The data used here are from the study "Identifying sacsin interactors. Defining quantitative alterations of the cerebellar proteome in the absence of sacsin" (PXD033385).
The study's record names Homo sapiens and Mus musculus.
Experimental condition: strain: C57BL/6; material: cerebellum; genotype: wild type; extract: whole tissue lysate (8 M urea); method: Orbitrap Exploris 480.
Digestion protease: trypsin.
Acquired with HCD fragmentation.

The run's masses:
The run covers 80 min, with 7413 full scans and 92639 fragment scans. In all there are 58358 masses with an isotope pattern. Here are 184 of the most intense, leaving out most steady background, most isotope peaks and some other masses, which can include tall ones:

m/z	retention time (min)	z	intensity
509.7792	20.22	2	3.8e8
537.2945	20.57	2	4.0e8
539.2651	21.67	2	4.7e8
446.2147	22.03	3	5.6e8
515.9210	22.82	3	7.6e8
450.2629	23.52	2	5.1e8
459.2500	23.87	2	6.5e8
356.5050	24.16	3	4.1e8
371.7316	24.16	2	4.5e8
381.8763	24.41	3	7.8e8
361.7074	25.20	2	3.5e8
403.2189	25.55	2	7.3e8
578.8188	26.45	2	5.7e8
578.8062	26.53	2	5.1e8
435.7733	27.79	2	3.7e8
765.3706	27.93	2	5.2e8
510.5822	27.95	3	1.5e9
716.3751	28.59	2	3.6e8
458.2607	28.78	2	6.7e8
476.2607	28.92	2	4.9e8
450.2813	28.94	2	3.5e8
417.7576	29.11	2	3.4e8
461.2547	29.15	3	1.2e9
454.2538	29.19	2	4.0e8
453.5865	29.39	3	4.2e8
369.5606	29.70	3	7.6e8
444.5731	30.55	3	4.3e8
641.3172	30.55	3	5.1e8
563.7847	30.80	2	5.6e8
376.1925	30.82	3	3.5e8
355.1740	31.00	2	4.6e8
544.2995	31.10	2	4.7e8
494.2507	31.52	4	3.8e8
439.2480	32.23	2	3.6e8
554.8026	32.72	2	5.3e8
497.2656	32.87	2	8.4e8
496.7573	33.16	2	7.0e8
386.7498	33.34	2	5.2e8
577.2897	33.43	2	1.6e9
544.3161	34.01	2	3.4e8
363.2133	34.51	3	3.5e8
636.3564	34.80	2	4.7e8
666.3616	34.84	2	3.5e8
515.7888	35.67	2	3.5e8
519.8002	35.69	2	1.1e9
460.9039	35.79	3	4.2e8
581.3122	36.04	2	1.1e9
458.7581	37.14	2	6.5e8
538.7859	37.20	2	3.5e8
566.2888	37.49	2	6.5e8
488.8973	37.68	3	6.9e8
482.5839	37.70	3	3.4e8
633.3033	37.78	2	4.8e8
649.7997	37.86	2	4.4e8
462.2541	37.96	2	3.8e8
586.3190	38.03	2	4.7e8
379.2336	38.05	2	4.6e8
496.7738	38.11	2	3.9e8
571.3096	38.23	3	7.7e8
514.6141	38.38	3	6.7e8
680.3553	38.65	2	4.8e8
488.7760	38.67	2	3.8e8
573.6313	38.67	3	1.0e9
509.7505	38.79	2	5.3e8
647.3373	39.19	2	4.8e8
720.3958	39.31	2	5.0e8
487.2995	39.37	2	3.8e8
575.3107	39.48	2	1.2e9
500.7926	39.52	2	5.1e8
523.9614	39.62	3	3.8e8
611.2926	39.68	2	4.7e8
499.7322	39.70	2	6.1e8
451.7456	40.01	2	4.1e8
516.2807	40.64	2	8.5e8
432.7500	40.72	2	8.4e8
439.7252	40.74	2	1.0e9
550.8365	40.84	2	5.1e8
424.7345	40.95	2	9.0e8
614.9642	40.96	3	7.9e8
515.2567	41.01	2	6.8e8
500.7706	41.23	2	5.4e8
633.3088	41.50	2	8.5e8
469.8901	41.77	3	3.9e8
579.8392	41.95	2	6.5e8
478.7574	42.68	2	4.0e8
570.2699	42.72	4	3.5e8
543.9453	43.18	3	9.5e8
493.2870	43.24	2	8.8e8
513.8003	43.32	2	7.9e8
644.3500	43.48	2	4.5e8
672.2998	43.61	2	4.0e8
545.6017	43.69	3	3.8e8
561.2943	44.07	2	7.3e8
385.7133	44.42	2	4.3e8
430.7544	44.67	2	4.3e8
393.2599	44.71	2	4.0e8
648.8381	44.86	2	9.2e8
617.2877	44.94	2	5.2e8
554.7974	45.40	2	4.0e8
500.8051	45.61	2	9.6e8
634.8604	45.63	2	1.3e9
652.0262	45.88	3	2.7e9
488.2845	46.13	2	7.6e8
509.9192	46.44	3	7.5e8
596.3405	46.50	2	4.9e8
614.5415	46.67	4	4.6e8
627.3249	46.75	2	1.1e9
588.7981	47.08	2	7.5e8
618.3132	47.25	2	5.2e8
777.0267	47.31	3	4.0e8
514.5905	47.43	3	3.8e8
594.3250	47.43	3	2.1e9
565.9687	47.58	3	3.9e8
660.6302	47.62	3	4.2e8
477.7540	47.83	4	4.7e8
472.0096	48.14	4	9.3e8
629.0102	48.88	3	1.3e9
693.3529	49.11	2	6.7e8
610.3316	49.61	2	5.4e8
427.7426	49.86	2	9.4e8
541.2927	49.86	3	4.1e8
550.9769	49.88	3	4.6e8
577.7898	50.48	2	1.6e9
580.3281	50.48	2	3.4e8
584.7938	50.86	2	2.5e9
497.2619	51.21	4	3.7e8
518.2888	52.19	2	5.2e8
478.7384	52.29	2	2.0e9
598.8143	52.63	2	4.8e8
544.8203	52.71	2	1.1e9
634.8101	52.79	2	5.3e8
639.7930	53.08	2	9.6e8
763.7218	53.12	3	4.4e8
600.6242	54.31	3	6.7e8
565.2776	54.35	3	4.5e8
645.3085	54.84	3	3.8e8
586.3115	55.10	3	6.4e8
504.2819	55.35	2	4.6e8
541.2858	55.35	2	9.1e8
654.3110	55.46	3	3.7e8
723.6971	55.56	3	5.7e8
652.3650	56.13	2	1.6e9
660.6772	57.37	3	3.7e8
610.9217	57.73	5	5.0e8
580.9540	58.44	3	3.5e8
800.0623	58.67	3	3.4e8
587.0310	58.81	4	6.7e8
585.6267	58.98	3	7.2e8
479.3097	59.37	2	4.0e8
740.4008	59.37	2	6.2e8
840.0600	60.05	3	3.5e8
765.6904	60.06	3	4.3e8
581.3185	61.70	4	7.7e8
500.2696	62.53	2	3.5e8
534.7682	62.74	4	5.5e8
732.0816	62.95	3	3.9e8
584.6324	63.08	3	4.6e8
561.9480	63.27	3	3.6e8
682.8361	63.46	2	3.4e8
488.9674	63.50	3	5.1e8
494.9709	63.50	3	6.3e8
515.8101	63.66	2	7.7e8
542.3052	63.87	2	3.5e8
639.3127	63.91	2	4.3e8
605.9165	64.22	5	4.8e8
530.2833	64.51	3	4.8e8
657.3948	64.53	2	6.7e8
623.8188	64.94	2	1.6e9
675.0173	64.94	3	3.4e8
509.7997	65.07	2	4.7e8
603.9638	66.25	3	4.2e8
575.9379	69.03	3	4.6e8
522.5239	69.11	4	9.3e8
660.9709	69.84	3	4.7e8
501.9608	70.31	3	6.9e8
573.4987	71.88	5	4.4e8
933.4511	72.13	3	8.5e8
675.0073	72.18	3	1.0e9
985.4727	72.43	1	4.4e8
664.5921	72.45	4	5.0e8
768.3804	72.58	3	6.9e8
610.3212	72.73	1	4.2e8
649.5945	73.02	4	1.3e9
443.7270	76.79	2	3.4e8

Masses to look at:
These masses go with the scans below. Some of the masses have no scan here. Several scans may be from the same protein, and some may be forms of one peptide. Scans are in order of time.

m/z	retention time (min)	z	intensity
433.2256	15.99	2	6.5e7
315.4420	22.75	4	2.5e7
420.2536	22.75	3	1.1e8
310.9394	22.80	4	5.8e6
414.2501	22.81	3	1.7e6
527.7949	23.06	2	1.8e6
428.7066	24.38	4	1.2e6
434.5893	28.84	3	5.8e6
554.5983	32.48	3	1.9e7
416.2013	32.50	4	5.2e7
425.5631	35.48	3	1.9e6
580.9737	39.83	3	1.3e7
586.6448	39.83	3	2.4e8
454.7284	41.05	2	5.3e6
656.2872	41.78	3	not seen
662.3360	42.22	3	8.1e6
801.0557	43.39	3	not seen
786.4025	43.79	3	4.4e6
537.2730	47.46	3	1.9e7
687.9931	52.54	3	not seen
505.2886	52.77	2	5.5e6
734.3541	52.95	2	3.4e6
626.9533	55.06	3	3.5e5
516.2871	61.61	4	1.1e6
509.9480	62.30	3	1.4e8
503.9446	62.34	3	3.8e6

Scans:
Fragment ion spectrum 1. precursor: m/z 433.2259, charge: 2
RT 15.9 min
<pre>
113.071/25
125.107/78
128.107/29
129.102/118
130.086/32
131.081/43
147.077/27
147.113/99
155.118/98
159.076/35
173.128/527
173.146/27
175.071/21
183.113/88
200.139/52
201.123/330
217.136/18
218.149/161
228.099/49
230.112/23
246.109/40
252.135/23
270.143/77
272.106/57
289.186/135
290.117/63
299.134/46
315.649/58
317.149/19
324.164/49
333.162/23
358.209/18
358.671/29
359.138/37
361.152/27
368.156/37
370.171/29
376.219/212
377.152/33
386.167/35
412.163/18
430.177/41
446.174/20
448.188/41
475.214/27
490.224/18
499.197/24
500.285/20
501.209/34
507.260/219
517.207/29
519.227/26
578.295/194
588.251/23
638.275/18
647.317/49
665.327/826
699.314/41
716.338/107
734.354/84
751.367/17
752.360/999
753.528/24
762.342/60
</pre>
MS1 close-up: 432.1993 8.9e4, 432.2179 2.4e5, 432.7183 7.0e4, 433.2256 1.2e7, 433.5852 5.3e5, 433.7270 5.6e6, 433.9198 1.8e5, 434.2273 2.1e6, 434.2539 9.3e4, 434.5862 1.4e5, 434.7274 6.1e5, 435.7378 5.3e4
Best match: LSSAMSAAK
ID confidence: 99%
Source protein: Malate dehydrogenase, cytoplasmic (Mdh1, P14152)
Fragment matches: 129.102 -> y(1)-H2O, 130.086 -> y(1)-NH3, 131.081 -> int. SA-CO, 147.077 -> int. SS-CO, 147.113 -> y(1), 159.076 -> int. SA, 173.128 -> a(2), 175.071 -> int. SS, 183.113 -> b(2)-H2O, 200.139 -> y(2)-H2O, 201.123 -> b(2), 218.149 -> y(2), 228.099 -> int. SSA-H2O, 230.112 -> int. SAA, 246.109 -> int. SSA, 270.143 -> b(3)-H2O, 272.106 -> int. SAM-H2O, 289.186 -> y(3), 290.117 -> int. SAM, 324.164 -> y(7)-H2O(2+), 358.209 -> y(4)-H2O, 361.152 -> int. AMSA, 376.219 -> y(4), 507.260 -> y(5), 578.295 -> y(6), 647.317 -> y(7)-H2O, 665.327 -> y(7), 734.354 -> y(8)-H2O, 752.360 -> y(8)

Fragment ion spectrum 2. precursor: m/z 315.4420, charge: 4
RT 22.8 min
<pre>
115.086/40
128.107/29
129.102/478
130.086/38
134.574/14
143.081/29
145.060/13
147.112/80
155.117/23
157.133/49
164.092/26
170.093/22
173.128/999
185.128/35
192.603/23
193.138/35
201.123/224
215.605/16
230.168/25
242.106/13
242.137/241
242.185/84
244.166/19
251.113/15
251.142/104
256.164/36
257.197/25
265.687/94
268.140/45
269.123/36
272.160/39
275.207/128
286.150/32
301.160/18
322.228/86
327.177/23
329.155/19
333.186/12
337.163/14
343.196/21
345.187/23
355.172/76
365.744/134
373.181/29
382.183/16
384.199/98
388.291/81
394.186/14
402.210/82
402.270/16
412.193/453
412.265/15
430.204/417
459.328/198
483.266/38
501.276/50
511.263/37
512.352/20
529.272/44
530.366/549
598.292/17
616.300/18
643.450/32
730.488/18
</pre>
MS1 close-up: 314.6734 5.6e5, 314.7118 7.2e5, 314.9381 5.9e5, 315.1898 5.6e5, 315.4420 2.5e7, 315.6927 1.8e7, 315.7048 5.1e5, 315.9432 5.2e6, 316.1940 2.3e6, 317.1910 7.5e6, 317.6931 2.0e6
Best match: ERSGVSLAALKK
ID confidence: 99%
Source protein: Histone H1.2 (H1-2, P15864) (or a close relative)
Fragment matches: 115.086 -> int. AA-CO, 129.102 -> y(1)-H2O, 130.086 -> y(1)-NH3, 134.574 -> b(2)-H2O(2+), 143.081 -> int. AA, 145.060 -> int. SG, 147.112 -> y(1), 157.133 -> int. LA-CO, 173.128 -> int. SL-CO, 185.128 -> int. LA, 201.123 -> int. SL, 215.605 -> b(4)(2+), 230.168 -> y(4)(2+), 242.185 -> int. LK, 244.166 -> y(7)(3+), 256.164 -> int. LAA, 257.197 -> y(2)-H2O, 265.687 -> y(5)(2+), 268.140 -> b(2)-H2O, 269.123 -> b(2)-NH3, 272.160 -> int. SLA, 275.207 -> y(2), 286.150 -> b(2), 301.160 -> int. RSG, 322.228 -> y(6)(2+), 343.196 -> int. SLAA, 345.187 -> a(3), 355.172 -> b(3)-H2O, 365.744 -> y(7)(2+), 373.181 -> b(3), 388.291 -> y(3), 402.210 -> a(4), 412.193 -> b(4)-H2O, 430.204 -> b(4), 459.328 -> y(4), 501.276 -> a(5), 511.263 -> b(5)-H2O, 529.272 -> b(5), 530.366 -> y(5), 598.292 -> b(6)-H2O, 616.300 -> b(6), 643.450 -> y(6), 730.488 -> y(7)

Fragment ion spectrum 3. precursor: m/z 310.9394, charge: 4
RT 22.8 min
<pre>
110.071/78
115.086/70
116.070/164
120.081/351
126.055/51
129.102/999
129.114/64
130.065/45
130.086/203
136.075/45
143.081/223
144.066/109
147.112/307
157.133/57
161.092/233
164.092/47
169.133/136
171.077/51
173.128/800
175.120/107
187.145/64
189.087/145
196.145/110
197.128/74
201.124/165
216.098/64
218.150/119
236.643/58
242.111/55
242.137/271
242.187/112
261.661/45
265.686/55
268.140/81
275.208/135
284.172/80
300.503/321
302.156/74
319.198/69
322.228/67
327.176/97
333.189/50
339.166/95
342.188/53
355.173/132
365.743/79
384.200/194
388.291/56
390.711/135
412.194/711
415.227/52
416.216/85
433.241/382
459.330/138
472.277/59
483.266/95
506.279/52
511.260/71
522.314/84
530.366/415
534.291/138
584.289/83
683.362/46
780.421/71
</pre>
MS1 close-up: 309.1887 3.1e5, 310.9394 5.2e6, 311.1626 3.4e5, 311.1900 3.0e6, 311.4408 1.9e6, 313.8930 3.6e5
Compared with scan 2, this peptide measures about 18.01 Da lighter. Recurring here: that scan's y(1), y(2), y(3), y(4), y(5), y(5)(2+), y(6)(2+) and y(7)(2+). Moved by the same mass: that scan's b(2) to 268.140, b(3) to 355.173, b(4) to 412.194, b(5) to 511.260.
Best match: [Glu->pyro-Glu]-ERSGVSLAALKK
ID confidence: 70%
Source protein: Histone H1.2 (H1-2, P15864) (or a close relative), if the peptide is right
Fragment matches: 129.102 -> y(1)-H2O, 129.114 -> immonium R, 130.086 -> y(1)-NH3, 147.112 -> y(1), 265.686 -> y(5)(2+), 268.140 -> b(2), 275.208 -> y(2), 322.228 -> y(6)(2+), 327.176 -> a(3), 355.173 -> b(3), 365.743 -> y(7)(2+), 384.200 -> a(4), 388.291 -> y(3), 412.194 -> b(4), 459.330 -> y(4), 483.266 -> a(5), 511.260 -> b(5), 530.366 -> y(5)

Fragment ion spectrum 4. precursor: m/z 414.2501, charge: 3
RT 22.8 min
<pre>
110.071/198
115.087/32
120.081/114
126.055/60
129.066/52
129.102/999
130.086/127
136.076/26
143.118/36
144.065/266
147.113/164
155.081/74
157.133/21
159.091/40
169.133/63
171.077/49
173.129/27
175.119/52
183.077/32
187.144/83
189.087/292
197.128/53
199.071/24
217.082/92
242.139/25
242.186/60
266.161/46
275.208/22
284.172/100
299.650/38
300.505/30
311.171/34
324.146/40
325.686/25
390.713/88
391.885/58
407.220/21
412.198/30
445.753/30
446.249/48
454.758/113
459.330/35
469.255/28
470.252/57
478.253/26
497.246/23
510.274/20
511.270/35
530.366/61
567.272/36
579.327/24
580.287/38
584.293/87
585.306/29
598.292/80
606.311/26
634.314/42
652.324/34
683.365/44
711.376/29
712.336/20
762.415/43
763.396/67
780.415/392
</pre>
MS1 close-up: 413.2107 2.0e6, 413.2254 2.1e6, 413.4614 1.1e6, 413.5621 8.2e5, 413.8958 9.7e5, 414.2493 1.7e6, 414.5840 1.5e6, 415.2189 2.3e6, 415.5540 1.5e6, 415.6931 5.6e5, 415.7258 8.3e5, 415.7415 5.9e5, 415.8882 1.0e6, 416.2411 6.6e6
Best match: ERSGVS[Dehydrated]LAALKK
ID confidence: 15%
Competing matches: ERS[Dehydrated]GVSLAALKK (prob. 15%); E[Dehydrated]RSGVSLAALKK (prob. 10%)
These differ only in where the modification sits.
Source protein: Histone H1.2 (H1-2, P15864) (or a close relative), if the peptide is right
Fragment matches for the first candidate: 129.102 -> y(1)-H2O, 130.086 -> y(1)-NH3, 147.113 -> y(1), 275.208 -> y(2), 299.650 -> b(6)(2+), 412.198 -> b(4)-H2O, 459.330 -> y(4), 530.366 -> y(5), 580.287 -> b(6)-H2O, 598.292 -> b(6), 711.376 -> b(7)

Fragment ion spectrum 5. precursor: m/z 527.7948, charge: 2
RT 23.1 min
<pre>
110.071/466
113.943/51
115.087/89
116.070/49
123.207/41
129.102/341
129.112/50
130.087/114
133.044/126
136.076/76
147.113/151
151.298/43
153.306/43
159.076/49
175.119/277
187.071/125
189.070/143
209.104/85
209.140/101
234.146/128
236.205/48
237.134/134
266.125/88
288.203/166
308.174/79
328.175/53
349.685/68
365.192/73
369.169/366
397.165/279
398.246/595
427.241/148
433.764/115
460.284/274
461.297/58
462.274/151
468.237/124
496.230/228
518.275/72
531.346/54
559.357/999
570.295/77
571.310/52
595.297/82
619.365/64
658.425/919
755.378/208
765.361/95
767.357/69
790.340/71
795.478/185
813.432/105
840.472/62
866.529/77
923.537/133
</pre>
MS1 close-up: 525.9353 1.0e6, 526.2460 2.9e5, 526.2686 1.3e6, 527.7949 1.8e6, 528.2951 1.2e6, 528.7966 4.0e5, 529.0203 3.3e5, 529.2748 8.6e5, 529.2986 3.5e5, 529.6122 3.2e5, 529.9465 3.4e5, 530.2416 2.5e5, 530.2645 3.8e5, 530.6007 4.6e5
Best match: MGAHVVLTAR
ID confidence: 99%
Source protein: 11-beta-hydroxysteroid dehydrogenase 1 (Hsd11b1, P50172)
Fragment matches: 110.071 -> immonium H, 129.112 -> immonium R, 175.119 -> y(1), 189.070 -> b(2), 209.104 -> int. AH, 209.140 -> int. HV-CO, 237.134 -> int. HV, 266.125 -> int. GAH, 308.174 -> int. AHV, 365.192 -> int. GAHV, 369.169 -> a(4), 397.165 -> b(4), 398.246 -> y(7)(2+), 433.764 -> y(8)(2+), 460.284 -> y(4), 462.274 -> y(9)(2+), 468.237 -> a(5), 496.230 -> b(5), 559.357 -> y(5), 595.297 -> b(6), 658.425 -> y(6), 795.478 -> y(7), 866.529 -> y(8), 923.537 -> y(9)

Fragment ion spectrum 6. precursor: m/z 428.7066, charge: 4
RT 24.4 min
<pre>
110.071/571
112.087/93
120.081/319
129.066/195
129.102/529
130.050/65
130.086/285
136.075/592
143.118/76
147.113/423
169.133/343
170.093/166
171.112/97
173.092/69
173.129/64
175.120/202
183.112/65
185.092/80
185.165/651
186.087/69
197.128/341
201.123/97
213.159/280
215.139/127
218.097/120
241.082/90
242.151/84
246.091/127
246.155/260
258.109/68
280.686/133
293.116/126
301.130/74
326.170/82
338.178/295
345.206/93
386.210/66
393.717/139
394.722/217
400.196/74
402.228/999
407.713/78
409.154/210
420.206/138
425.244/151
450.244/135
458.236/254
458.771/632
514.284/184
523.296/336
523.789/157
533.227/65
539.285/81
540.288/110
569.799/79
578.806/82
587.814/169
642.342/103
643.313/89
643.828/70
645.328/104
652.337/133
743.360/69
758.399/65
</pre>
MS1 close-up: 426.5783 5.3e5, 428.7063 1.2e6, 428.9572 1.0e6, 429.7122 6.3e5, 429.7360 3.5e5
Best match: NMYEEEINETRRK
ID confidence: 99%
Source protein: Lamin-B1 (Lmnb1, P14733)
Fragment matches: 112.087 -> immonium R-NH3, 129.102 -> y(1)-H2O, 130.086 -> y(1)-NH3, 136.075 -> immonium Y, 147.113 -> y(1), 218.097 -> a(2), 246.091 -> b(2), 280.686 -> y(4)(2+), 345.206 -> y(5)(2+), 393.717 -> y(6)-NH3(2+), 400.196 -> y(12)(4+), 402.228 -> y(6)(2+), 409.154 -> b(3), 458.771 -> y(7)(2+), 514.284 -> y(8)-H2O(2+), 523.296 -> y(8)(2+), 578.806 -> y(9)-H2O(2+), 587.814 -> y(9)(2+), 643.828 -> y(10)-NH3(2+), 652.337 -> y(10)(2+)

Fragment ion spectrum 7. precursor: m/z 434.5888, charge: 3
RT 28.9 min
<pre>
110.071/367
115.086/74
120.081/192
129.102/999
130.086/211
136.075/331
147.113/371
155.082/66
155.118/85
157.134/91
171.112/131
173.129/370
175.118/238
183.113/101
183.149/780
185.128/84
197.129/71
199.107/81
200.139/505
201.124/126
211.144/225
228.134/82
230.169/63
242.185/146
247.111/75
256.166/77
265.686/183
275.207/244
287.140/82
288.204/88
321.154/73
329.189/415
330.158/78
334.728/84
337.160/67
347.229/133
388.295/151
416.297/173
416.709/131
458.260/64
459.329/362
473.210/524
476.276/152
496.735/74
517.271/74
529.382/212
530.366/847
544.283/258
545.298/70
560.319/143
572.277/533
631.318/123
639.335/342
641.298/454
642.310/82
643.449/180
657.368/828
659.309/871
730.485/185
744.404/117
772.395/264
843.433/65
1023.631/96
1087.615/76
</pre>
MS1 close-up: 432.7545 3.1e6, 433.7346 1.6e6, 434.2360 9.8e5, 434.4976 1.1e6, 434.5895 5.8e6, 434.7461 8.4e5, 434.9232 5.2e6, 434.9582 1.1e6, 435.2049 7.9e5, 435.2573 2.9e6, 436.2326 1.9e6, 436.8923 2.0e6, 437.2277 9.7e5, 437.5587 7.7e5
Relative to scan 2, this peptide measures about 43.01 Da heavier. The peaks in common include scan 2's y(2), y(3), y(4), y(4)(2+), y(5), y(5)(2+), y(6) and y(7). Shifted by that mass: scan 2's b(4) to 473.210, b(5) to 572.277, b(6) to 659.309.
Best match: [Carbamyl]-ERSGVSLAALKK
ID confidence: 55%
Source protein: Histone H1.2 (H1-2, P15864) (or a close relative), if the peptide is right
Fragment matches: 129.102 -> y(1)-H2O, 130.086 -> y(1)-NH3, 147.113 -> y(1), 230.169 -> y(4)(2+), 256.166 -> int. LAA, 265.686 -> y(5)(2+), 275.207 -> y(2), 321.154 -> b(6)-H2O(2+), 330.158 -> b(6)(2+), 388.295 -> y(3), 459.329 -> y(4), 473.210 -> b(4), 530.366 -> y(5), 544.283 -> a(5), 572.277 -> b(5), 631.318 -> a(6), 641.298 -> b(6)-H2O, 643.449 -> y(6), 659.309 -> b(6), 730.485 -> y(7), 744.404 -> a(7), 772.395 -> b(7), 843.433 -> b(8)

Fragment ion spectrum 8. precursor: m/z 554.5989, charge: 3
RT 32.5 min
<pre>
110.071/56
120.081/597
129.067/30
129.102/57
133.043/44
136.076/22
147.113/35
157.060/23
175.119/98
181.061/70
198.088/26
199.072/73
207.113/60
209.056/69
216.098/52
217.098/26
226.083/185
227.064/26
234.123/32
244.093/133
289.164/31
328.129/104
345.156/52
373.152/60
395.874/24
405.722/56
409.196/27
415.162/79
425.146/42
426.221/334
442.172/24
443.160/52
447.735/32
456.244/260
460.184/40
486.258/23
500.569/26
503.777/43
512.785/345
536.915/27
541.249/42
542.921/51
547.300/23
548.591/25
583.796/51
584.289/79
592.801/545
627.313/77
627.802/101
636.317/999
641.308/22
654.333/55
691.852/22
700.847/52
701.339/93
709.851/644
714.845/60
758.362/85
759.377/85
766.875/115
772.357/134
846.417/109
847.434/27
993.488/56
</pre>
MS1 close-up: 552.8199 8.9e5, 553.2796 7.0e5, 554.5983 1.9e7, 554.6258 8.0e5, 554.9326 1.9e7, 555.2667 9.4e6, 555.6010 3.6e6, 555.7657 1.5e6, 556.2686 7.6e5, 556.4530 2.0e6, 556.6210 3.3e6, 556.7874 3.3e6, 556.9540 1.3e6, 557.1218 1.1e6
Best match: ENFSC[Carbamidomethyl]LTRLDHNR
ID confidence: 99%
Source protein: Malate dehydrogenase, cytoplasmic (Mdh1, P14152)
Fragment matches: 110.071 -> immonium H, 120.081 -> immonium F, 133.043 -> immonium C(cam), 175.119 -> y(1), 216.098 -> a(2), 226.083 -> b(2)-H2O, 227.064 -> b(2)-NH3, 244.093 -> b(2), 289.164 -> y(2), 373.152 -> b(3)-H2O, 405.722 -> y(6)(2+), 409.196 -> y(3)-NH3, 426.221 -> y(3), 447.735 -> y(7)-NH3(2+), 456.244 -> y(7)(2+), 460.184 -> b(4)-H2O, 503.777 -> y(8)-H2O(2+), 512.785 -> y(8)(2+), 541.249 -> y(4), 548.591 -> precursor-H2O(3+), 583.796 -> y(9)-H2O(2+), 584.289 -> y(9)-NH3(2+), 592.801 -> y(9)(2+), 627.313 -> y(10)-H2O(2+), 627.802 -> y(10)-NH3(2+), 636.317 -> y(10)(2+), 654.333 -> y(5), 700.847 -> y(11)-H2O(2+), 701.339 -> y(11)-NH3(2+), 709.851 -> y(11)(2+), 758.362 -> y(12)-NH3(2+), 766.875 -> y(12)(2+)

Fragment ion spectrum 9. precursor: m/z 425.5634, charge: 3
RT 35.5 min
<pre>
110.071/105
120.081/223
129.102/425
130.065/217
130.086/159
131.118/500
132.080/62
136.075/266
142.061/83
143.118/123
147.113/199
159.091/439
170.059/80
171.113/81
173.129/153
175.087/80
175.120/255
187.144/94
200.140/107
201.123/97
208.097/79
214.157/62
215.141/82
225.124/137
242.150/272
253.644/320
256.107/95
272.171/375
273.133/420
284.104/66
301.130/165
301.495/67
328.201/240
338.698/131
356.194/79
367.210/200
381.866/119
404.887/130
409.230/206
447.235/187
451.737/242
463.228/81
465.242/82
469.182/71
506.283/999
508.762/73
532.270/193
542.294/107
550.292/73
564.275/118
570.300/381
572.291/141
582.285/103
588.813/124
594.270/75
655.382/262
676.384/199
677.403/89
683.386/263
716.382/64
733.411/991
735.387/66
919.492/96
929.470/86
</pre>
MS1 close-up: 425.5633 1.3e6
Best match: LQNWGGLPHPR
ID confidence: 99%
Source protein: Probable RNA/DNA demethylase ALKBH6 (Alkbh6, Q8K2U2)
Fragment matches: 110.071 -> immonium H, 143.118 -> int. GL-CO, 159.091 -> immonium W, 171.113 -> int. GL, 175.120 -> y(1), 214.157 -> a(2), 225.124 -> b(2)-NH3, 242.150 -> b(2), 253.644 -> y(4)(2+), 272.171 -> y(2), 273.133 -> int. NW-CO, 301.130 -> int. NW, 328.201 -> a(3), 338.698 -> y(6)(2+), 356.194 -> b(3), 367.210 -> y(7)(2+), 409.230 -> y(3), 451.737 -> y(8)-NH3(2+), 506.283 -> y(4), 508.762 -> y(9)-NH3(2+), 676.384 -> y(6), 716.382 -> y(7)-NH3, 733.411 -> y(7), 919.492 -> y(8)

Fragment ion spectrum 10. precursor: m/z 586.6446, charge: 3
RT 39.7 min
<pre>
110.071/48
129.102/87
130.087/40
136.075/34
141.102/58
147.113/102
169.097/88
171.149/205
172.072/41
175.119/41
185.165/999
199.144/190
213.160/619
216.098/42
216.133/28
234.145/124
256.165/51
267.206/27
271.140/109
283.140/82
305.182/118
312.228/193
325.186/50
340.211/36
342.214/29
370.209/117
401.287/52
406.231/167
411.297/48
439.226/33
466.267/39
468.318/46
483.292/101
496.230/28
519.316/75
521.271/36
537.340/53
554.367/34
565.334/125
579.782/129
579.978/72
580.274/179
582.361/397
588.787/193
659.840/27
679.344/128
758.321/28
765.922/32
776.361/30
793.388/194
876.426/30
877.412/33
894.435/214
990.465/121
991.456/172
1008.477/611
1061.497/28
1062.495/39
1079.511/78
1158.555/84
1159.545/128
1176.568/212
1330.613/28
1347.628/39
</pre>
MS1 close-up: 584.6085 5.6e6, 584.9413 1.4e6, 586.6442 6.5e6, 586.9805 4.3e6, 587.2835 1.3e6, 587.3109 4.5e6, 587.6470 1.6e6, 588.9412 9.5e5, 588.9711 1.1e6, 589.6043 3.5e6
Best match: VIVVGNPANTNC[Carbamidomethyl]LTASK
ID confidence: 99%
Source protein: Malate dehydrogenase, cytoplasmic (Mdh1, P14152)
Fragment matches: 129.102 -> y(1)-H2O, 130.087 -> y(1)-NH3, 141.102 -> int. PA-CO, 147.113 -> y(1), 169.097 -> int. PA, 171.149 -> int. VV-CO, 172.072 -> int. GN, 185.165 -> a(2), 199.144 -> int. VV, 213.160 -> b(2), 216.098 -> int. NT, 216.133 -> y(2)-H2O, 234.145 -> y(2), 256.165 -> int. VVG, 271.140 -> int. VGN, 283.140 -> int. NPA, 305.182 -> y(3), 312.228 -> b(3), 370.209 -> int. VVGN, 406.231 -> y(4), 411.297 -> b(4), 468.318 -> b(5), 496.230 -> y(9)-NH3(2+), 519.316 -> y(5), 554.367 -> a(6), 565.334 -> b(6)-NH3, 579.782 -> y(11)-H2O(2+), 580.274 -> y(11)-NH3(2+), 582.361 -> b(6), 588.787 -> y(11)(2+), 679.344 -> y(6), 776.361 -> y(7)-NH3, 793.388 -> y(7), 876.426 -> y(8)-H2O, 877.412 -> y(8)-NH3, 894.435 -> y(8), 990.465 -> y(9)-H2O, 991.456 -> y(9)-NH3, 1008.477 -> y(9), 1061.497 -> y(10)-H2O, 1062.495 -> y(10)-NH3, 1079.511 -> y(10), 1158.555 -> y(11)-H2O, 1159.545 -> y(11)-NH3, 1176.568 -> y(11), 1330.613 -> y(13)-NH3, 1347.628 -> y(13)

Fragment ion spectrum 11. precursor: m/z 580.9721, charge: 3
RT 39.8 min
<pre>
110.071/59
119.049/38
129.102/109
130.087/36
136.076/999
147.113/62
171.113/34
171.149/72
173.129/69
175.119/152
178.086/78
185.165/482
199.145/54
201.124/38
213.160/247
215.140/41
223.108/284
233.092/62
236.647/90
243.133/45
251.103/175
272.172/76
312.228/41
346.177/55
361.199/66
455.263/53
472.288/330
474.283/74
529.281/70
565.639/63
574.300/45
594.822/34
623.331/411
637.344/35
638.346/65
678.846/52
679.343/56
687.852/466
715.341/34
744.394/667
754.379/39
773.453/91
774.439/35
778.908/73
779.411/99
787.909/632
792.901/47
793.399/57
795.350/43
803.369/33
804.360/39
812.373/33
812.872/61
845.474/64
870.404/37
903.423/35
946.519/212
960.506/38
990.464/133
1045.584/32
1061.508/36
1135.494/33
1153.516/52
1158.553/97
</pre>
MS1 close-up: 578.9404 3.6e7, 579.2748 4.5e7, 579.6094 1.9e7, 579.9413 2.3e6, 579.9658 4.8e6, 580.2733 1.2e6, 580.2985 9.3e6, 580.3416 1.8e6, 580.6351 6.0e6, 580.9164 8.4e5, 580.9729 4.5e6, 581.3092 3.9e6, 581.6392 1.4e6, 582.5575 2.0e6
Best match: VIVVGN[Ammonia-loss]PANTNC[Carbamidomethyl]LTASK
ID confidence: 35%
Source protein: Malate dehydrogenase, cytoplasmic (Mdh1, P14152), if the peptide is right
Fragment matches: 129.102 -> y(1)-H2O, 130.087 -> y(1)-NH3, 147.113 -> y(1), 185.165 -> a(2), 213.160 -> b(2), 312.228 -> b(3), 679.343 -> y(6), 715.341 -> y(14)(2+), 990.464 -> y(9)-H2O, 1061.508 -> y(10)-H2O, 1158.553 -> y(11)-H2O

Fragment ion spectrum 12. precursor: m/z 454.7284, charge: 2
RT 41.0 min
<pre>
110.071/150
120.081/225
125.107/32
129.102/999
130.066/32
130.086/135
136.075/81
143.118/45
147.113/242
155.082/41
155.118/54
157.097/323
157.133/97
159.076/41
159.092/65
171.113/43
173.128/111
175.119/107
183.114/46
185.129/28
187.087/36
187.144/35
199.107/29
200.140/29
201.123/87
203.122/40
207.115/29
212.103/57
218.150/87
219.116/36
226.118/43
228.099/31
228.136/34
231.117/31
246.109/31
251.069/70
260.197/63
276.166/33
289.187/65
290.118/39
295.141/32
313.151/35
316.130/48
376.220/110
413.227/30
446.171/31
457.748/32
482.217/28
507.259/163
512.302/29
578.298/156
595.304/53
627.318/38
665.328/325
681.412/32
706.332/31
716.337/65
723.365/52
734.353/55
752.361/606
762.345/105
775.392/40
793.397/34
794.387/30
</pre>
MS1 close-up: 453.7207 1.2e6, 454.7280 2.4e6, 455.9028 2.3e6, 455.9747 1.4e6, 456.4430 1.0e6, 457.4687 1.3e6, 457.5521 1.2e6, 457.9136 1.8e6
Against scan 1, this peptide measures about 43.00 Da heavier. Recurring here: that scan's y(1), y(2), y(3), y(4), y(5), y(6), y(7) and y(8).
Best match: [Carbamyl]-LSSAMSAAK
ID confidence: 90%
Source protein: Malate dehydrogenase, cytoplasmic (Mdh1, P14152)
Fragment matches: 129.102 -> a(1), 130.086 -> y(1)-NH3, 147.113 -> y(1), 157.097 -> b(1), 159.076 -> int. SA, 200.140 -> y(2)-H2O, 201.123 -> y(2)-NH3, 218.150 -> y(2), 226.118 -> b(2)-H2O, 228.099 -> int. SSA-H2O, 246.109 -> int. SSA, 289.187 -> y(3), 290.118 -> int. SAM, 313.151 -> b(3)-H2O, 376.220 -> y(4), 507.259 -> y(5), 578.298 -> y(6), 665.328 -> y(7), 734.353 -> y(8)-H2O, 752.361 -> y(8), 762.345 -> b(8)

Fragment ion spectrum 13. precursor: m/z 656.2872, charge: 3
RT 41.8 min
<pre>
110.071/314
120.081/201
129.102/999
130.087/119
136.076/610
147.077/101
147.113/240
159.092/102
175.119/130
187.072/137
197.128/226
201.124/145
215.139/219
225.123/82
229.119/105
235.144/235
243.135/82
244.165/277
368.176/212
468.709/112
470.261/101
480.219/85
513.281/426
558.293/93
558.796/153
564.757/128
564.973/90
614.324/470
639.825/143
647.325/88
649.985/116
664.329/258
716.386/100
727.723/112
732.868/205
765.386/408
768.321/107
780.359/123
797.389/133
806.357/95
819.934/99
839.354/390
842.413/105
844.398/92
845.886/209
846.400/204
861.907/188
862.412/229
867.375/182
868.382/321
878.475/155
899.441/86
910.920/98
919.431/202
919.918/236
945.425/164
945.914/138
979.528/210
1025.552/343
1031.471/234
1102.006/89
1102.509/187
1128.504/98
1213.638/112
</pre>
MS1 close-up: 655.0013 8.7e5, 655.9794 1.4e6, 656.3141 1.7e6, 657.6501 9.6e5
Best match: MVHMPGDAPYCTPEQYK
ID confidence: 99%
Source protein: Acid-sensing ion channel 1 (Asic1, Q6NXK8)
Fragment matches: 110.071 -> immonium H, 129.102 -> y(1)-H2O, 130.087 -> y(1)-NH3, 136.076 -> immonium Y, 147.077 -> y(2)-NH3(2+), 147.113 -> y(1), 368.176 -> b(3), 468.709 -> b(9)(2+), 564.757 -> y(9)(2+), 664.329 -> y(5), 765.386 -> y(6), 768.321 -> b(7), 839.354 -> b(8), 868.382 -> y(7), 1128.504 -> y(9)

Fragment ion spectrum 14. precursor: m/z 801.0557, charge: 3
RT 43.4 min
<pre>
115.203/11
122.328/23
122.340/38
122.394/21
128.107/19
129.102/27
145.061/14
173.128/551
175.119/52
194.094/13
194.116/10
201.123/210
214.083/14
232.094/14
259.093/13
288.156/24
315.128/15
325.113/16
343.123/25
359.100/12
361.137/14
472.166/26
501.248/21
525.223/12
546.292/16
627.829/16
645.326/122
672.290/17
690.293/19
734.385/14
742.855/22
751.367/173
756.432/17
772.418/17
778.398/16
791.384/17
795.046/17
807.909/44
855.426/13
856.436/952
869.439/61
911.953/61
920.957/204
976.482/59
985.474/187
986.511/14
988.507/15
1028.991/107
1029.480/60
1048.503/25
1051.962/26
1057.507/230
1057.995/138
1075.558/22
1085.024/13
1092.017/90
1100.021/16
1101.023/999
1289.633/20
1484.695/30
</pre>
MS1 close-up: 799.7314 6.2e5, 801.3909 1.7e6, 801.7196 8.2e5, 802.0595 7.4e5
Best match: TVSGSEEPLPDTYRPPEELER
ID confidence: 99%
Source protein: Opalin (Opalin, Q7M750)
Fragment matches: 145.061 -> int. SG, 173.128 -> a(2), 175.119 -> y(1), 201.123 -> b(2), 214.083 -> int. SGS-H2O, 232.094 -> int. SGS, 259.093 -> int. EE, 288.156 -> b(3), 361.137 -> int. SGSE, 546.292 -> y(4), 645.326 -> y(10)(2+), 672.290 -> b(7)-H2O, 690.293 -> b(7), 742.855 -> y(12)-NH3(2+), 751.367 -> y(12)(2+), 795.046 -> precursor-H2O(3+), 807.909 -> y(13)(2+), 856.436 -> y(14)(2+), 869.439 -> y(7), 911.953 -> y(15)-H2O(2+), 920.957 -> y(15)(2+), 976.482 -> y(16)-H2O(2+), 985.474 -> y(16)(2+), 1028.991 -> y(17)(2+), 1048.503 -> y(18)-H2O(2+), 1057.507 -> y(18)(2+), 1092.017 -> y(19)-H2O(2+), 1101.023 -> y(19)(2+), 1289.633 -> y(10), 1484.695 -> y(12)-NH3

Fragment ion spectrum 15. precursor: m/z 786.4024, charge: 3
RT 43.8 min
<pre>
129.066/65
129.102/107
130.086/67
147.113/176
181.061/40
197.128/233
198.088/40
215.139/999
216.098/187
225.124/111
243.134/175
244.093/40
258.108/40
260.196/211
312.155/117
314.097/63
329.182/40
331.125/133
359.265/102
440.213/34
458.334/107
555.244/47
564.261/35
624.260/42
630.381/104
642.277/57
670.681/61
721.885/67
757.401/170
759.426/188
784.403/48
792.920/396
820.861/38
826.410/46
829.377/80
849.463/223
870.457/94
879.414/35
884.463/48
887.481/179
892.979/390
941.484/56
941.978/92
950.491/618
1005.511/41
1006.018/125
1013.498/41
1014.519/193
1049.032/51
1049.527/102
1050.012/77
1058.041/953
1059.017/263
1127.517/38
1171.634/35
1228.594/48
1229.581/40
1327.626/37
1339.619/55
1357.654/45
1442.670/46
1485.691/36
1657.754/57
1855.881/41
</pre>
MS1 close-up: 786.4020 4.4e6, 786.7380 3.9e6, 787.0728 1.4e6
Best match: EISQDSLAARDGNIQEGDVVLK
ID confidence: 99%
Source protein: Tight junction protein 1 (Tjp1, P39447)
Fragment matches: 129.102 -> y(1)-H2O, 130.086 -> y(1)-NH3, 147.113 -> y(1), 198.088 -> int. SQ-H2O, 215.139 -> a(2), 216.098 -> int. SQ, 225.124 -> b(2)-H2O, 243.134 -> b(2), 244.093 -> int. QD, 258.108 -> int. QE, 260.196 -> y(2), 312.155 -> b(3)-H2O, 329.182 -> int. ISQ, 331.125 -> int. SQD, 359.265 -> y(3), 440.213 -> b(4)-H2O, 458.334 -> y(4), 555.244 -> b(5)-H2O, 630.381 -> y(6), 642.277 -> b(6)-H2O, 721.885 -> y(13)(2+), 757.401 -> y(14)(2+), 759.426 -> y(7), 784.403 -> y(15)-NH3(2+), 792.920 -> y(15)(2+), 849.463 -> y(16)(2+), 870.457 -> y(8)-NH3, 884.463 -> y(17)-NH3(2+), 887.481 -> y(8), 892.979 -> y(17)(2+), 941.484 -> y(18)-H2O(2+), 941.978 -> y(18)-NH3(2+), 950.491 -> y(18)(2+), 1005.511 -> y(19)-H2O(2+), 1014.519 -> y(19)(2+), 1049.032 -> y(20)-H2O(2+), 1049.527 -> y(20)-NH3(2+), 1058.041 -> y(20)(2+), 1171.634 -> y(11), 1339.619 -> b(13)-H2O

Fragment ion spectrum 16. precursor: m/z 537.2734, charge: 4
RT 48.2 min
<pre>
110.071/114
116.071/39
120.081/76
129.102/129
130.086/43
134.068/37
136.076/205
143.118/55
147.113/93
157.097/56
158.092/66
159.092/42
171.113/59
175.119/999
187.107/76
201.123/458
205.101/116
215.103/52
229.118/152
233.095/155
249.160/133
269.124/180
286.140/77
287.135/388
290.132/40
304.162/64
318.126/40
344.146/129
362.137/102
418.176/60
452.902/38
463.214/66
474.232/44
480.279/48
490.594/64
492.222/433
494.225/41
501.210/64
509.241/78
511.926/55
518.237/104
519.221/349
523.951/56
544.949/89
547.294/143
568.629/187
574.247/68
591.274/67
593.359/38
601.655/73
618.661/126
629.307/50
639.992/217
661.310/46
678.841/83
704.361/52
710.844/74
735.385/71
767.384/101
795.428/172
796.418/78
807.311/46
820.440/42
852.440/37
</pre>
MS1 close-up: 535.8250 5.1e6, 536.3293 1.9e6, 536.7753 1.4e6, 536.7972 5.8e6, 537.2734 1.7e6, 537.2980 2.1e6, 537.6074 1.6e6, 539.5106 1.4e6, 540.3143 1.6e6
Best match: DLDVAVLVGSM[Oxidation]PRREGMER
ID confidence: 95%
Source protein: Malate dehydrogenase, cytoplasmic (Mdh1, P14152)
Fragment matches: 129.102 -> int. VG-CO, 143.118 -> int. VA-CO, 157.097 -> int. VG, 158.092 -> y(1)-NH3, 171.113 -> int. VA, 175.119 -> y(1), 187.107 -> int. DV-CO, 201.123 -> a(2), 215.103 -> int. DV, 229.118 -> b(2), 286.140 -> int. DVA, 287.135 -> y(2)-NH3, 304.162 -> y(2), 344.146 -> b(3), 418.176 -> y(3)-NH3, 474.232 -> y(12)(3+), 492.222 -> y(4), 511.926 -> y(13)(3+), 544.949 -> y(14)(3+), 568.629 -> y(15)(3+), 601.655 -> y(16)(3+), 629.307 -> y(11)-CH4SO(2+), 639.992 -> y(17)(3+), 661.310 -> y(11)(2+), 678.841 -> y(12)-CH4SO(2+), 710.844 -> y(12)(2+), 735.385 -> y(13)-CH4SO(2+), 767.384 -> y(13)(2+), 820.440 -> y(15)-CH4SO(2+), 852.440 -> y(15)(2+)
Looks chimeric with: WMYPGDGPLQSNDK [z=3] - 147.113 -> y(1), 318.126 -> b(2), 463.214 -> y(4), 591.274 -> y(5), 704.361 -> y(6), 807.311 -> b(7)

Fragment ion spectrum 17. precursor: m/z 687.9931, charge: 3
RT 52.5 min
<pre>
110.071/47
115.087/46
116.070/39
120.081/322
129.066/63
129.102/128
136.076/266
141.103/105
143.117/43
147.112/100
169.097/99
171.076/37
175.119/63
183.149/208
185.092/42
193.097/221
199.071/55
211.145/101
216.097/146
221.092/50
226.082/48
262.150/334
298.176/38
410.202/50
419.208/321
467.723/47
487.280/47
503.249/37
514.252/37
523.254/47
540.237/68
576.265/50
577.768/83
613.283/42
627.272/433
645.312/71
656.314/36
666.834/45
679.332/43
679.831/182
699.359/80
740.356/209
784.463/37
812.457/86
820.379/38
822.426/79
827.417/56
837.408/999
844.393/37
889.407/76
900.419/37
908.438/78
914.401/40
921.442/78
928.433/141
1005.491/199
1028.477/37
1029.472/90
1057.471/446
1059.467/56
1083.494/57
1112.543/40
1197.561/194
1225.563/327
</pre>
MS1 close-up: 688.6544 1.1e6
Best match: GYFQRFEEPAPLSYDSR
ID confidence: 99%
Source protein: Tight junction protein 1 (Tjp1, P39447)
Fragment matches: 120.081 -> immonium F, 136.076 -> immonium Y, 141.103 -> int. PA-CO, 169.097 -> int. PA, 175.119 -> y(1), 183.149 -> int. PL-CO, 193.097 -> a(2), 211.145 -> int. PL, 221.092 -> b(2), 262.150 -> y(2), 298.176 -> int. PLS, 410.202 -> y(7)-H2O(2+), 419.208 -> y(7)(2+), 503.249 -> y(9)(2+), 540.237 -> y(4), 576.265 -> int. PLSYD, 577.768 -> b(9)(2+), 613.283 -> b(10)(2+), 627.272 -> y(5), 740.356 -> y(6), 820.379 -> y(7)-NH3, 837.408 -> y(7), 908.438 -> y(8), 921.442 -> y(15)(2+), 928.433 -> b(7), 1005.491 -> y(9), 1029.472 -> a(8), 1057.471 -> b(8), 1197.561 -> a(10), 1225.563 -> b(10)

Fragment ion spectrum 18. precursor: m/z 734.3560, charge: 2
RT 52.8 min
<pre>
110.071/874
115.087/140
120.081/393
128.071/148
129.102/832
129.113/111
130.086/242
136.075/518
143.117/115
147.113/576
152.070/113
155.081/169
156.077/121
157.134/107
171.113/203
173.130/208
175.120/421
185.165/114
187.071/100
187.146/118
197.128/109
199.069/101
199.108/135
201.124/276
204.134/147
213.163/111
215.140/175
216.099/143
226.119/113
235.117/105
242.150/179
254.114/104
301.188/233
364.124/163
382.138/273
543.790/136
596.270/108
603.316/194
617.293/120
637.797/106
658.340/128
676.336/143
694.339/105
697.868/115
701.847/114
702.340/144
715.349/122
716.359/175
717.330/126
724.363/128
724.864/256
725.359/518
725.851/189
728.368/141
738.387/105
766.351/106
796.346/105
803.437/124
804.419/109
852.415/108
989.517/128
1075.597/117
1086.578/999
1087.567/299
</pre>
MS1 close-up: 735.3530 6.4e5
Best match: EDHPWMVVEGIR
ID confidence: 90%
Source protein: Fibronectin type III and SPRY domain-containing protein 1 (Fsd1, Q7TPM6)
Fragment matches: 110.071 -> immonium H, 129.113 -> immonium R, 175.120 -> y(1), 364.124 -> b(3)-H2O, 382.138 -> b(3), 543.790 -> y(9)(2+), 603.316 -> y(10)-H2O(2+), 725.359 -> precursor-H2O(2+), 725.851 -> precursor-NH3(2+), 803.437 -> y(7), 989.517 -> y(8), 1086.578 -> y(9)

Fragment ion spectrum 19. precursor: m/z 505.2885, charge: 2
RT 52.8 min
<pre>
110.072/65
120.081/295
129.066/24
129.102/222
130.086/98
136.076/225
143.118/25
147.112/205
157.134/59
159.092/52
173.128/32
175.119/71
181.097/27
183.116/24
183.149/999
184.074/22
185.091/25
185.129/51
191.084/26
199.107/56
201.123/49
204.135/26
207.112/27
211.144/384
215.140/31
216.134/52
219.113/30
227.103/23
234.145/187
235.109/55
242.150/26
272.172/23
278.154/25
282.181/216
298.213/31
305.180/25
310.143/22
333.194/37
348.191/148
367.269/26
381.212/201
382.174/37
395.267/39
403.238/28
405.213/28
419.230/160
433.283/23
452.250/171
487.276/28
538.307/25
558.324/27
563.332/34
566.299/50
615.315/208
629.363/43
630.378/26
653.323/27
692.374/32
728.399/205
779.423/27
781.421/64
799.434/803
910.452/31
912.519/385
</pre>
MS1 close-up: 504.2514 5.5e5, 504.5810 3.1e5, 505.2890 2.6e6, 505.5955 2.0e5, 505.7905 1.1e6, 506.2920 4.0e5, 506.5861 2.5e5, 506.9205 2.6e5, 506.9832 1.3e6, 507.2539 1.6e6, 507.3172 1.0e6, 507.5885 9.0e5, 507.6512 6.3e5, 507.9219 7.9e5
Best match: PLALYAFSK
ID confidence: 99%
Source protein: Aldehyde dehydrogenase family 3 member B1 (Aldh3b1, Q80VQ0)
Fragment matches: 120.081 -> immonium F, 129.102 -> y(1)-H2O, 130.086 -> y(1)-NH3, 136.076 -> immonium Y, 147.112 -> y(1), 157.134 -> int. LA-CO, 183.149 -> a(2), 185.129 -> int. LA, 207.112 -> int. YA-CO, 211.144 -> b(2), 216.134 -> y(2)-H2O, 219.113 -> int. AF, 234.145 -> y(2), 235.109 -> int. YA, 282.181 -> b(3), 298.213 -> int. LAL, 348.191 -> int. ALY, 367.269 -> a(4), 381.212 -> y(3), 382.174 -> int. YAF, 395.267 -> b(4), 419.230 -> int. ALYA, 452.250 -> y(4), 558.324 -> b(5), 615.315 -> y(5), 629.363 -> b(6), 728.399 -> y(6), 781.421 -> y(7)-H2O, 799.434 -> y(7), 912.519 -> y(8)

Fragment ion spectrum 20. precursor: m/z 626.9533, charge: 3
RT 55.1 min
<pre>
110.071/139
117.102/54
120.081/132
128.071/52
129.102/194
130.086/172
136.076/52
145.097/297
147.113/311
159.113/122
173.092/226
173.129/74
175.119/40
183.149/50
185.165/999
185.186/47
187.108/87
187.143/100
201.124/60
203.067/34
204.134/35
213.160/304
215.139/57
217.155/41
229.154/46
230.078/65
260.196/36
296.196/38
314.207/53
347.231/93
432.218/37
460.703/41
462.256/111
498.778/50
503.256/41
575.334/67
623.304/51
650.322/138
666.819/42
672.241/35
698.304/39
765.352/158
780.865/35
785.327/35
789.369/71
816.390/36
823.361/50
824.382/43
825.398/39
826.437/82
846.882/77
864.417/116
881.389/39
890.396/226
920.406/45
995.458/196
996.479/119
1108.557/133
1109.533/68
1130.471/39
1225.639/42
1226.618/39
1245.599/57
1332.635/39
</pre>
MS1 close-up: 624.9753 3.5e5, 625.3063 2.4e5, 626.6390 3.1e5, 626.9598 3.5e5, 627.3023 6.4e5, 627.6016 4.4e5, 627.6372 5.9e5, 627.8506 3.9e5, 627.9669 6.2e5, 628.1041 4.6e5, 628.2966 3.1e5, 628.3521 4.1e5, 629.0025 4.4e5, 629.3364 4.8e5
Best match: VSDNMSHLMVDFAQER
ID confidence: 99%
Source protein: Fibronectin type III and SPRY domain-containing protein 1 (Fsd1, Q7TPM6)
Fragment matches: 110.071 -> immonium H, 120.081 -> immonium F, 159.113 -> a(2), 175.119 -> y(1), 187.108 -> b(2), 432.218 -> y(3), 503.256 -> y(4), 623.304 -> y(10)(2+), 650.322 -> y(5), 666.819 -> y(11)(2+), 765.352 -> y(6), 789.369 -> y(13)(2+), 846.882 -> y(14)(2+), 864.417 -> y(7), 881.389 -> y(15)-H2O(2+), 890.396 -> y(15)(2+), 995.458 -> y(8), 1108.557 -> y(9), 1245.599 -> y(10), 1332.635 -> y(11)

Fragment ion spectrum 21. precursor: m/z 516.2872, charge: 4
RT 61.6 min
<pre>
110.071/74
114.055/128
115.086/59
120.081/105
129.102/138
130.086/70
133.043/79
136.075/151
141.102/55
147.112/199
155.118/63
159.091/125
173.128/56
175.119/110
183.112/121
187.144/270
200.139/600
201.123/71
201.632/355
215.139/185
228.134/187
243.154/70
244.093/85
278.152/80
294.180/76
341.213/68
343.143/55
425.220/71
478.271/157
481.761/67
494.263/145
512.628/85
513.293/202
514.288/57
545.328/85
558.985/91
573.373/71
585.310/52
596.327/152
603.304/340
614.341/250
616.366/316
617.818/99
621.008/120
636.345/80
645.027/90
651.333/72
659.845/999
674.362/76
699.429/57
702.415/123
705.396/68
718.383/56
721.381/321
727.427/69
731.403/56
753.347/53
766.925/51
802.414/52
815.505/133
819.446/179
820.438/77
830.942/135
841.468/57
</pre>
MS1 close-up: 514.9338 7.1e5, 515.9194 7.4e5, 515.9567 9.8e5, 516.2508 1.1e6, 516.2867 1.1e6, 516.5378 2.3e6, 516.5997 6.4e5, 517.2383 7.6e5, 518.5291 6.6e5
Best match: [Acetyl]-AAWRPPRVEELLAEARR
ID confidence: 90%
Source protein: Galactokinase (Galk1, Q9R0N0)
Fragment matches: 114.055 -> b(1), 159.091 -> immonium W, 175.119 -> y(1), 201.632 -> y(3)(2+), 512.628 -> y(13)(3+), 513.293 -> y(4)-H2O, 585.310 -> y(5)-NH3, 617.818 -> b(10)(2+), 674.362 -> b(11)(2+), 721.381 -> b(6), 830.942 -> b(14)(2+)

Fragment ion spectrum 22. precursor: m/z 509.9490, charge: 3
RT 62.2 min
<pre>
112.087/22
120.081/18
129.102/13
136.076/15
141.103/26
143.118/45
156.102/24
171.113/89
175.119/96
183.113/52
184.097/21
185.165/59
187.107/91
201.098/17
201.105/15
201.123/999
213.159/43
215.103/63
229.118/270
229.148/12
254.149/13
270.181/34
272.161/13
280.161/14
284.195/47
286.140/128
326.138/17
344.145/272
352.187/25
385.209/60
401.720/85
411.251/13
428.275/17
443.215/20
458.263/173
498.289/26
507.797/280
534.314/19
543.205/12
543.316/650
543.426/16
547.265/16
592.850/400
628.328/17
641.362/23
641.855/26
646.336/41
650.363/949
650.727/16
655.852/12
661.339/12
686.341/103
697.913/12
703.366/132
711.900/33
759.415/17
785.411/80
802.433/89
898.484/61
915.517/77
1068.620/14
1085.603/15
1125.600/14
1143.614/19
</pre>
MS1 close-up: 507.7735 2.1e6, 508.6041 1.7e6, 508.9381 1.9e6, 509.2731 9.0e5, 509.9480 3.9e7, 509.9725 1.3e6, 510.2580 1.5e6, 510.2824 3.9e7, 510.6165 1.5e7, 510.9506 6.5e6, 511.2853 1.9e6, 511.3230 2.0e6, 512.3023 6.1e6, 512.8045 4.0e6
Compared with scan 16, this peptide measures about 618.24 Da lighter. Recurring here: that scan's b(2), b(3) and y(1). Shifted by that mass, divided by the ion's charge: scan 16's y(11)(2+) to 352.187 (y(6)(2+) here), y(12)(2+) to 401.720 (y(7)(2+) here), y(13)(2+) to 458.263 (y(8)(2+) here), y(15)(2+) to 543.316 (y(10)(2+) here).
Best match: DLDVAVLVGSMPRR
ID confidence: 99%
Source protein: Malate dehydrogenase, cytoplasmic (Mdh1, P14152)
Fragment matches: 112.087 -> immonium R-NH3, 143.118 -> int. VA-CO, 171.113 -> int. VA, 175.119 -> y(1), 185.165 -> int. VL-CO, 187.107 -> int. DV-CO, 201.123 -> a(2), 213.159 -> int. VL, 215.103 -> int. DV, 229.118 -> b(2), 270.181 -> int. VAV, 280.161 -> y(4)(2+), 284.195 -> int. AVL, 286.140 -> int. DVA, 326.138 -> b(3)-H2O, 344.145 -> b(3), 352.187 -> y(6)(2+), 385.209 -> int. DVAV, 401.720 -> y(7)(2+), 428.275 -> y(3), 443.215 -> b(4), 458.263 -> y(8)(2+), 507.797 -> y(9)(2+), 534.314 -> y(10)-H2O(2+), 543.316 -> y(10)(2+), 592.850 -> y(11)(2+), 628.328 -> y(5)-H2O, 641.362 -> y(12)-H2O(2+), 641.855 -> y(12)-NH3(2+), 650.363 -> y(12)(2+), 686.341 -> y(6)-NH3, 703.366 -> y(6), 785.411 -> y(7)-NH3, 802.433 -> y(7), 898.484 -> y(8)-NH3, 915.517 -> y(8)

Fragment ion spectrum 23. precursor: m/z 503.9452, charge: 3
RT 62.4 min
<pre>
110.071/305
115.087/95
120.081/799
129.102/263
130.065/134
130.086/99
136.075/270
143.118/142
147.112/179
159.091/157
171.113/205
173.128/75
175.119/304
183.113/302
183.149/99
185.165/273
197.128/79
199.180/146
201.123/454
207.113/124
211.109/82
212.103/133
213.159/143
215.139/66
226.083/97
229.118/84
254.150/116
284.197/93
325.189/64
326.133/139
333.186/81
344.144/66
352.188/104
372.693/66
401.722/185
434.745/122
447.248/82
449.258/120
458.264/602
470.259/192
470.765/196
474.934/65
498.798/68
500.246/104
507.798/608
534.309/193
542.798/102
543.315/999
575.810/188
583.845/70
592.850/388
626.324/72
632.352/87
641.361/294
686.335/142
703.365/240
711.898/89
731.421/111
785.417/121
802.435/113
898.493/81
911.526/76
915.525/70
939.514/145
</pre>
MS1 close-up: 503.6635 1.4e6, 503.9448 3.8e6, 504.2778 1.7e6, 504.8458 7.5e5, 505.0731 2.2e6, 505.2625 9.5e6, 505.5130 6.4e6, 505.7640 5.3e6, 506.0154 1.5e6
Compared with scan 22, this peptide measures about 18.01 Da lighter. Shared peaks include that scan's y(6)(2+), y(7), y(7)(2+), y(8), y(8)(2+), y(9)(2+), y(10)(2+) and y(11)(2+). Moved by the same mass, divided by the ion's charge: scan 22's b(3) to 326.133, y(12)(2+) to 641.361.
Best match: DLD[Dehydrated]VAVLVGSMPRR
ID confidence: 85%
Source protein: Malate dehydrogenase, cytoplasmic (Mdh1, P14152)
Fragment matches: 143.118 -> int. VA-CO, 171.113 -> int. VA, 175.119 -> y(1), 185.165 -> int. VL-CO, 201.123 -> a(2), 211.109 -> b(2)-H2O, 213.159 -> int. VL, 229.118 -> b(2), 284.197 -> int. AVL, 326.133 -> b(3), 352.188 -> y(6)(2+), 401.722 -> y(7)(2+), 449.258 -> y(8)-H2O(2+), 458.264 -> y(8)(2+), 498.798 -> y(9)-H2O(2+), 507.798 -> y(9)(2+), 534.309 -> y(10)-H2O(2+), 543.315 -> y(10)(2+), 583.845 -> y(11)-H2O(2+), 592.850 -> y(11)(2+), 632.352 -> y(12)-H2O(2+), 641.361 -> y(12)(2+), 686.335 -> y(6)-NH3, 703.365 -> y(6), 785.417 -> y(7)-NH3, 802.435 -> y(7), 898.493 -> y(8)-NH3, 915.525 -> y(8)

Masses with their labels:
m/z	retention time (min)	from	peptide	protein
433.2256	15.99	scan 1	LSSAMSAAK	Mdh1
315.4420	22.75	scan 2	ERSGVSLAALKK	H1-2 (or a close relative)
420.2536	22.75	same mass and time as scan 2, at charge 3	ERSGVSLAALKK	H1-2 (or a close relative)
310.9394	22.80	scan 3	[Glu->pyro-Glu]-ERSGVSLAALKK (uncertain)	H1-2 (or a close relative), if the peptide is right
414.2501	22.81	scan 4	ERSGVS[Dehydrated]LAALKK (only a guess)	H1-2 (or a close relative), if the peptide is right
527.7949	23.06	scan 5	MGAHVVLTAR	Hsd11b1
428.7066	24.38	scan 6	NMYEEEINETRRK	Lmnb1
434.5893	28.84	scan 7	[Carbamyl]-ERSGVSLAALKK (uncertain)	H1-2 (or a close relative), if the peptide is right
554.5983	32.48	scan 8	ENFSC[Carbamidomethyl]LTRLDHNR	Mdh1
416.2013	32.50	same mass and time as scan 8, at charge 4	ENFSC[Carbamidomethyl]LTRLDHNR	Mdh1
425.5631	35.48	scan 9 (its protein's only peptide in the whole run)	LQNWGGLPHPR	Alkbh6 (rests on one peptide)
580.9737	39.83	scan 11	VIVVGN[Ammonia-loss]PANTNC[Carbamidomethyl]LTASK (only a guess)	Mdh1, if the peptide is right
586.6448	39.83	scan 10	VIVVGNPANTNC[Carbamidomethyl]LTASK	Mdh1
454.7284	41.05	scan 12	[Carbamyl]-LSSAMSAAK	Mdh1
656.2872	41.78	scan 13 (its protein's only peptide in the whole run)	MVHMPGDAPYCTPEQYK	Asic1 (rests on one peptide)
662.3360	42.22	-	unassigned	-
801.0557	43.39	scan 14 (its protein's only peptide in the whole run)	TVSGSEEPLPDTYRPPEELER	Opalin (rests on one peptide)
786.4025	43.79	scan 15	EISQDSLAARDGNIQEGDVVLK	Tjp1
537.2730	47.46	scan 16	DLDVAVLVGSM[Oxidation]PRREGMER	Mdh1
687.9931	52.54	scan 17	GYFQRFEEPAPLSYDSR	Tjp1
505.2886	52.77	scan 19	PLALYAFSK	Aldh3b1
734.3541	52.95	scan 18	EDHPWMVVEGIR	Fsd1
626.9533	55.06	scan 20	VSDNMSHLMVDFAQER	Fsd1
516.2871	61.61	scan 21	[Acetyl]-AAWRPPRVEELLAEARR	Galk1
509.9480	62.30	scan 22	DLDVAVLVGSMPRR	Mdh1
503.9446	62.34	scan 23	DLD[Dehydrated]VAVLVGSMPRR	Mdh1

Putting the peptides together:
- Scans 1, 8, 10, 12, 16, 22 and 23: 5 peptides of Malate dehydrogenase, cytoplasmic (Mdh1, P14152). These scans cover residues 80-98, 126-142, 150-162 and 240-248 of its 334 residues. Scan 11 may belong here too.
- Scans 15 and 17: 2 peptides of Tight junction protein 1 (Tjp1, P39447). These scans cover residues 210-231 and 1126-1142 of its 1745 residues.
- Scans 18 and 20: 2 peptides of Fibronectin type III and SPRY domain-containing protein 1 (Fsd1, Q7TPM6). These scans cover residues 138-153 and 215-226 of its 496 residues.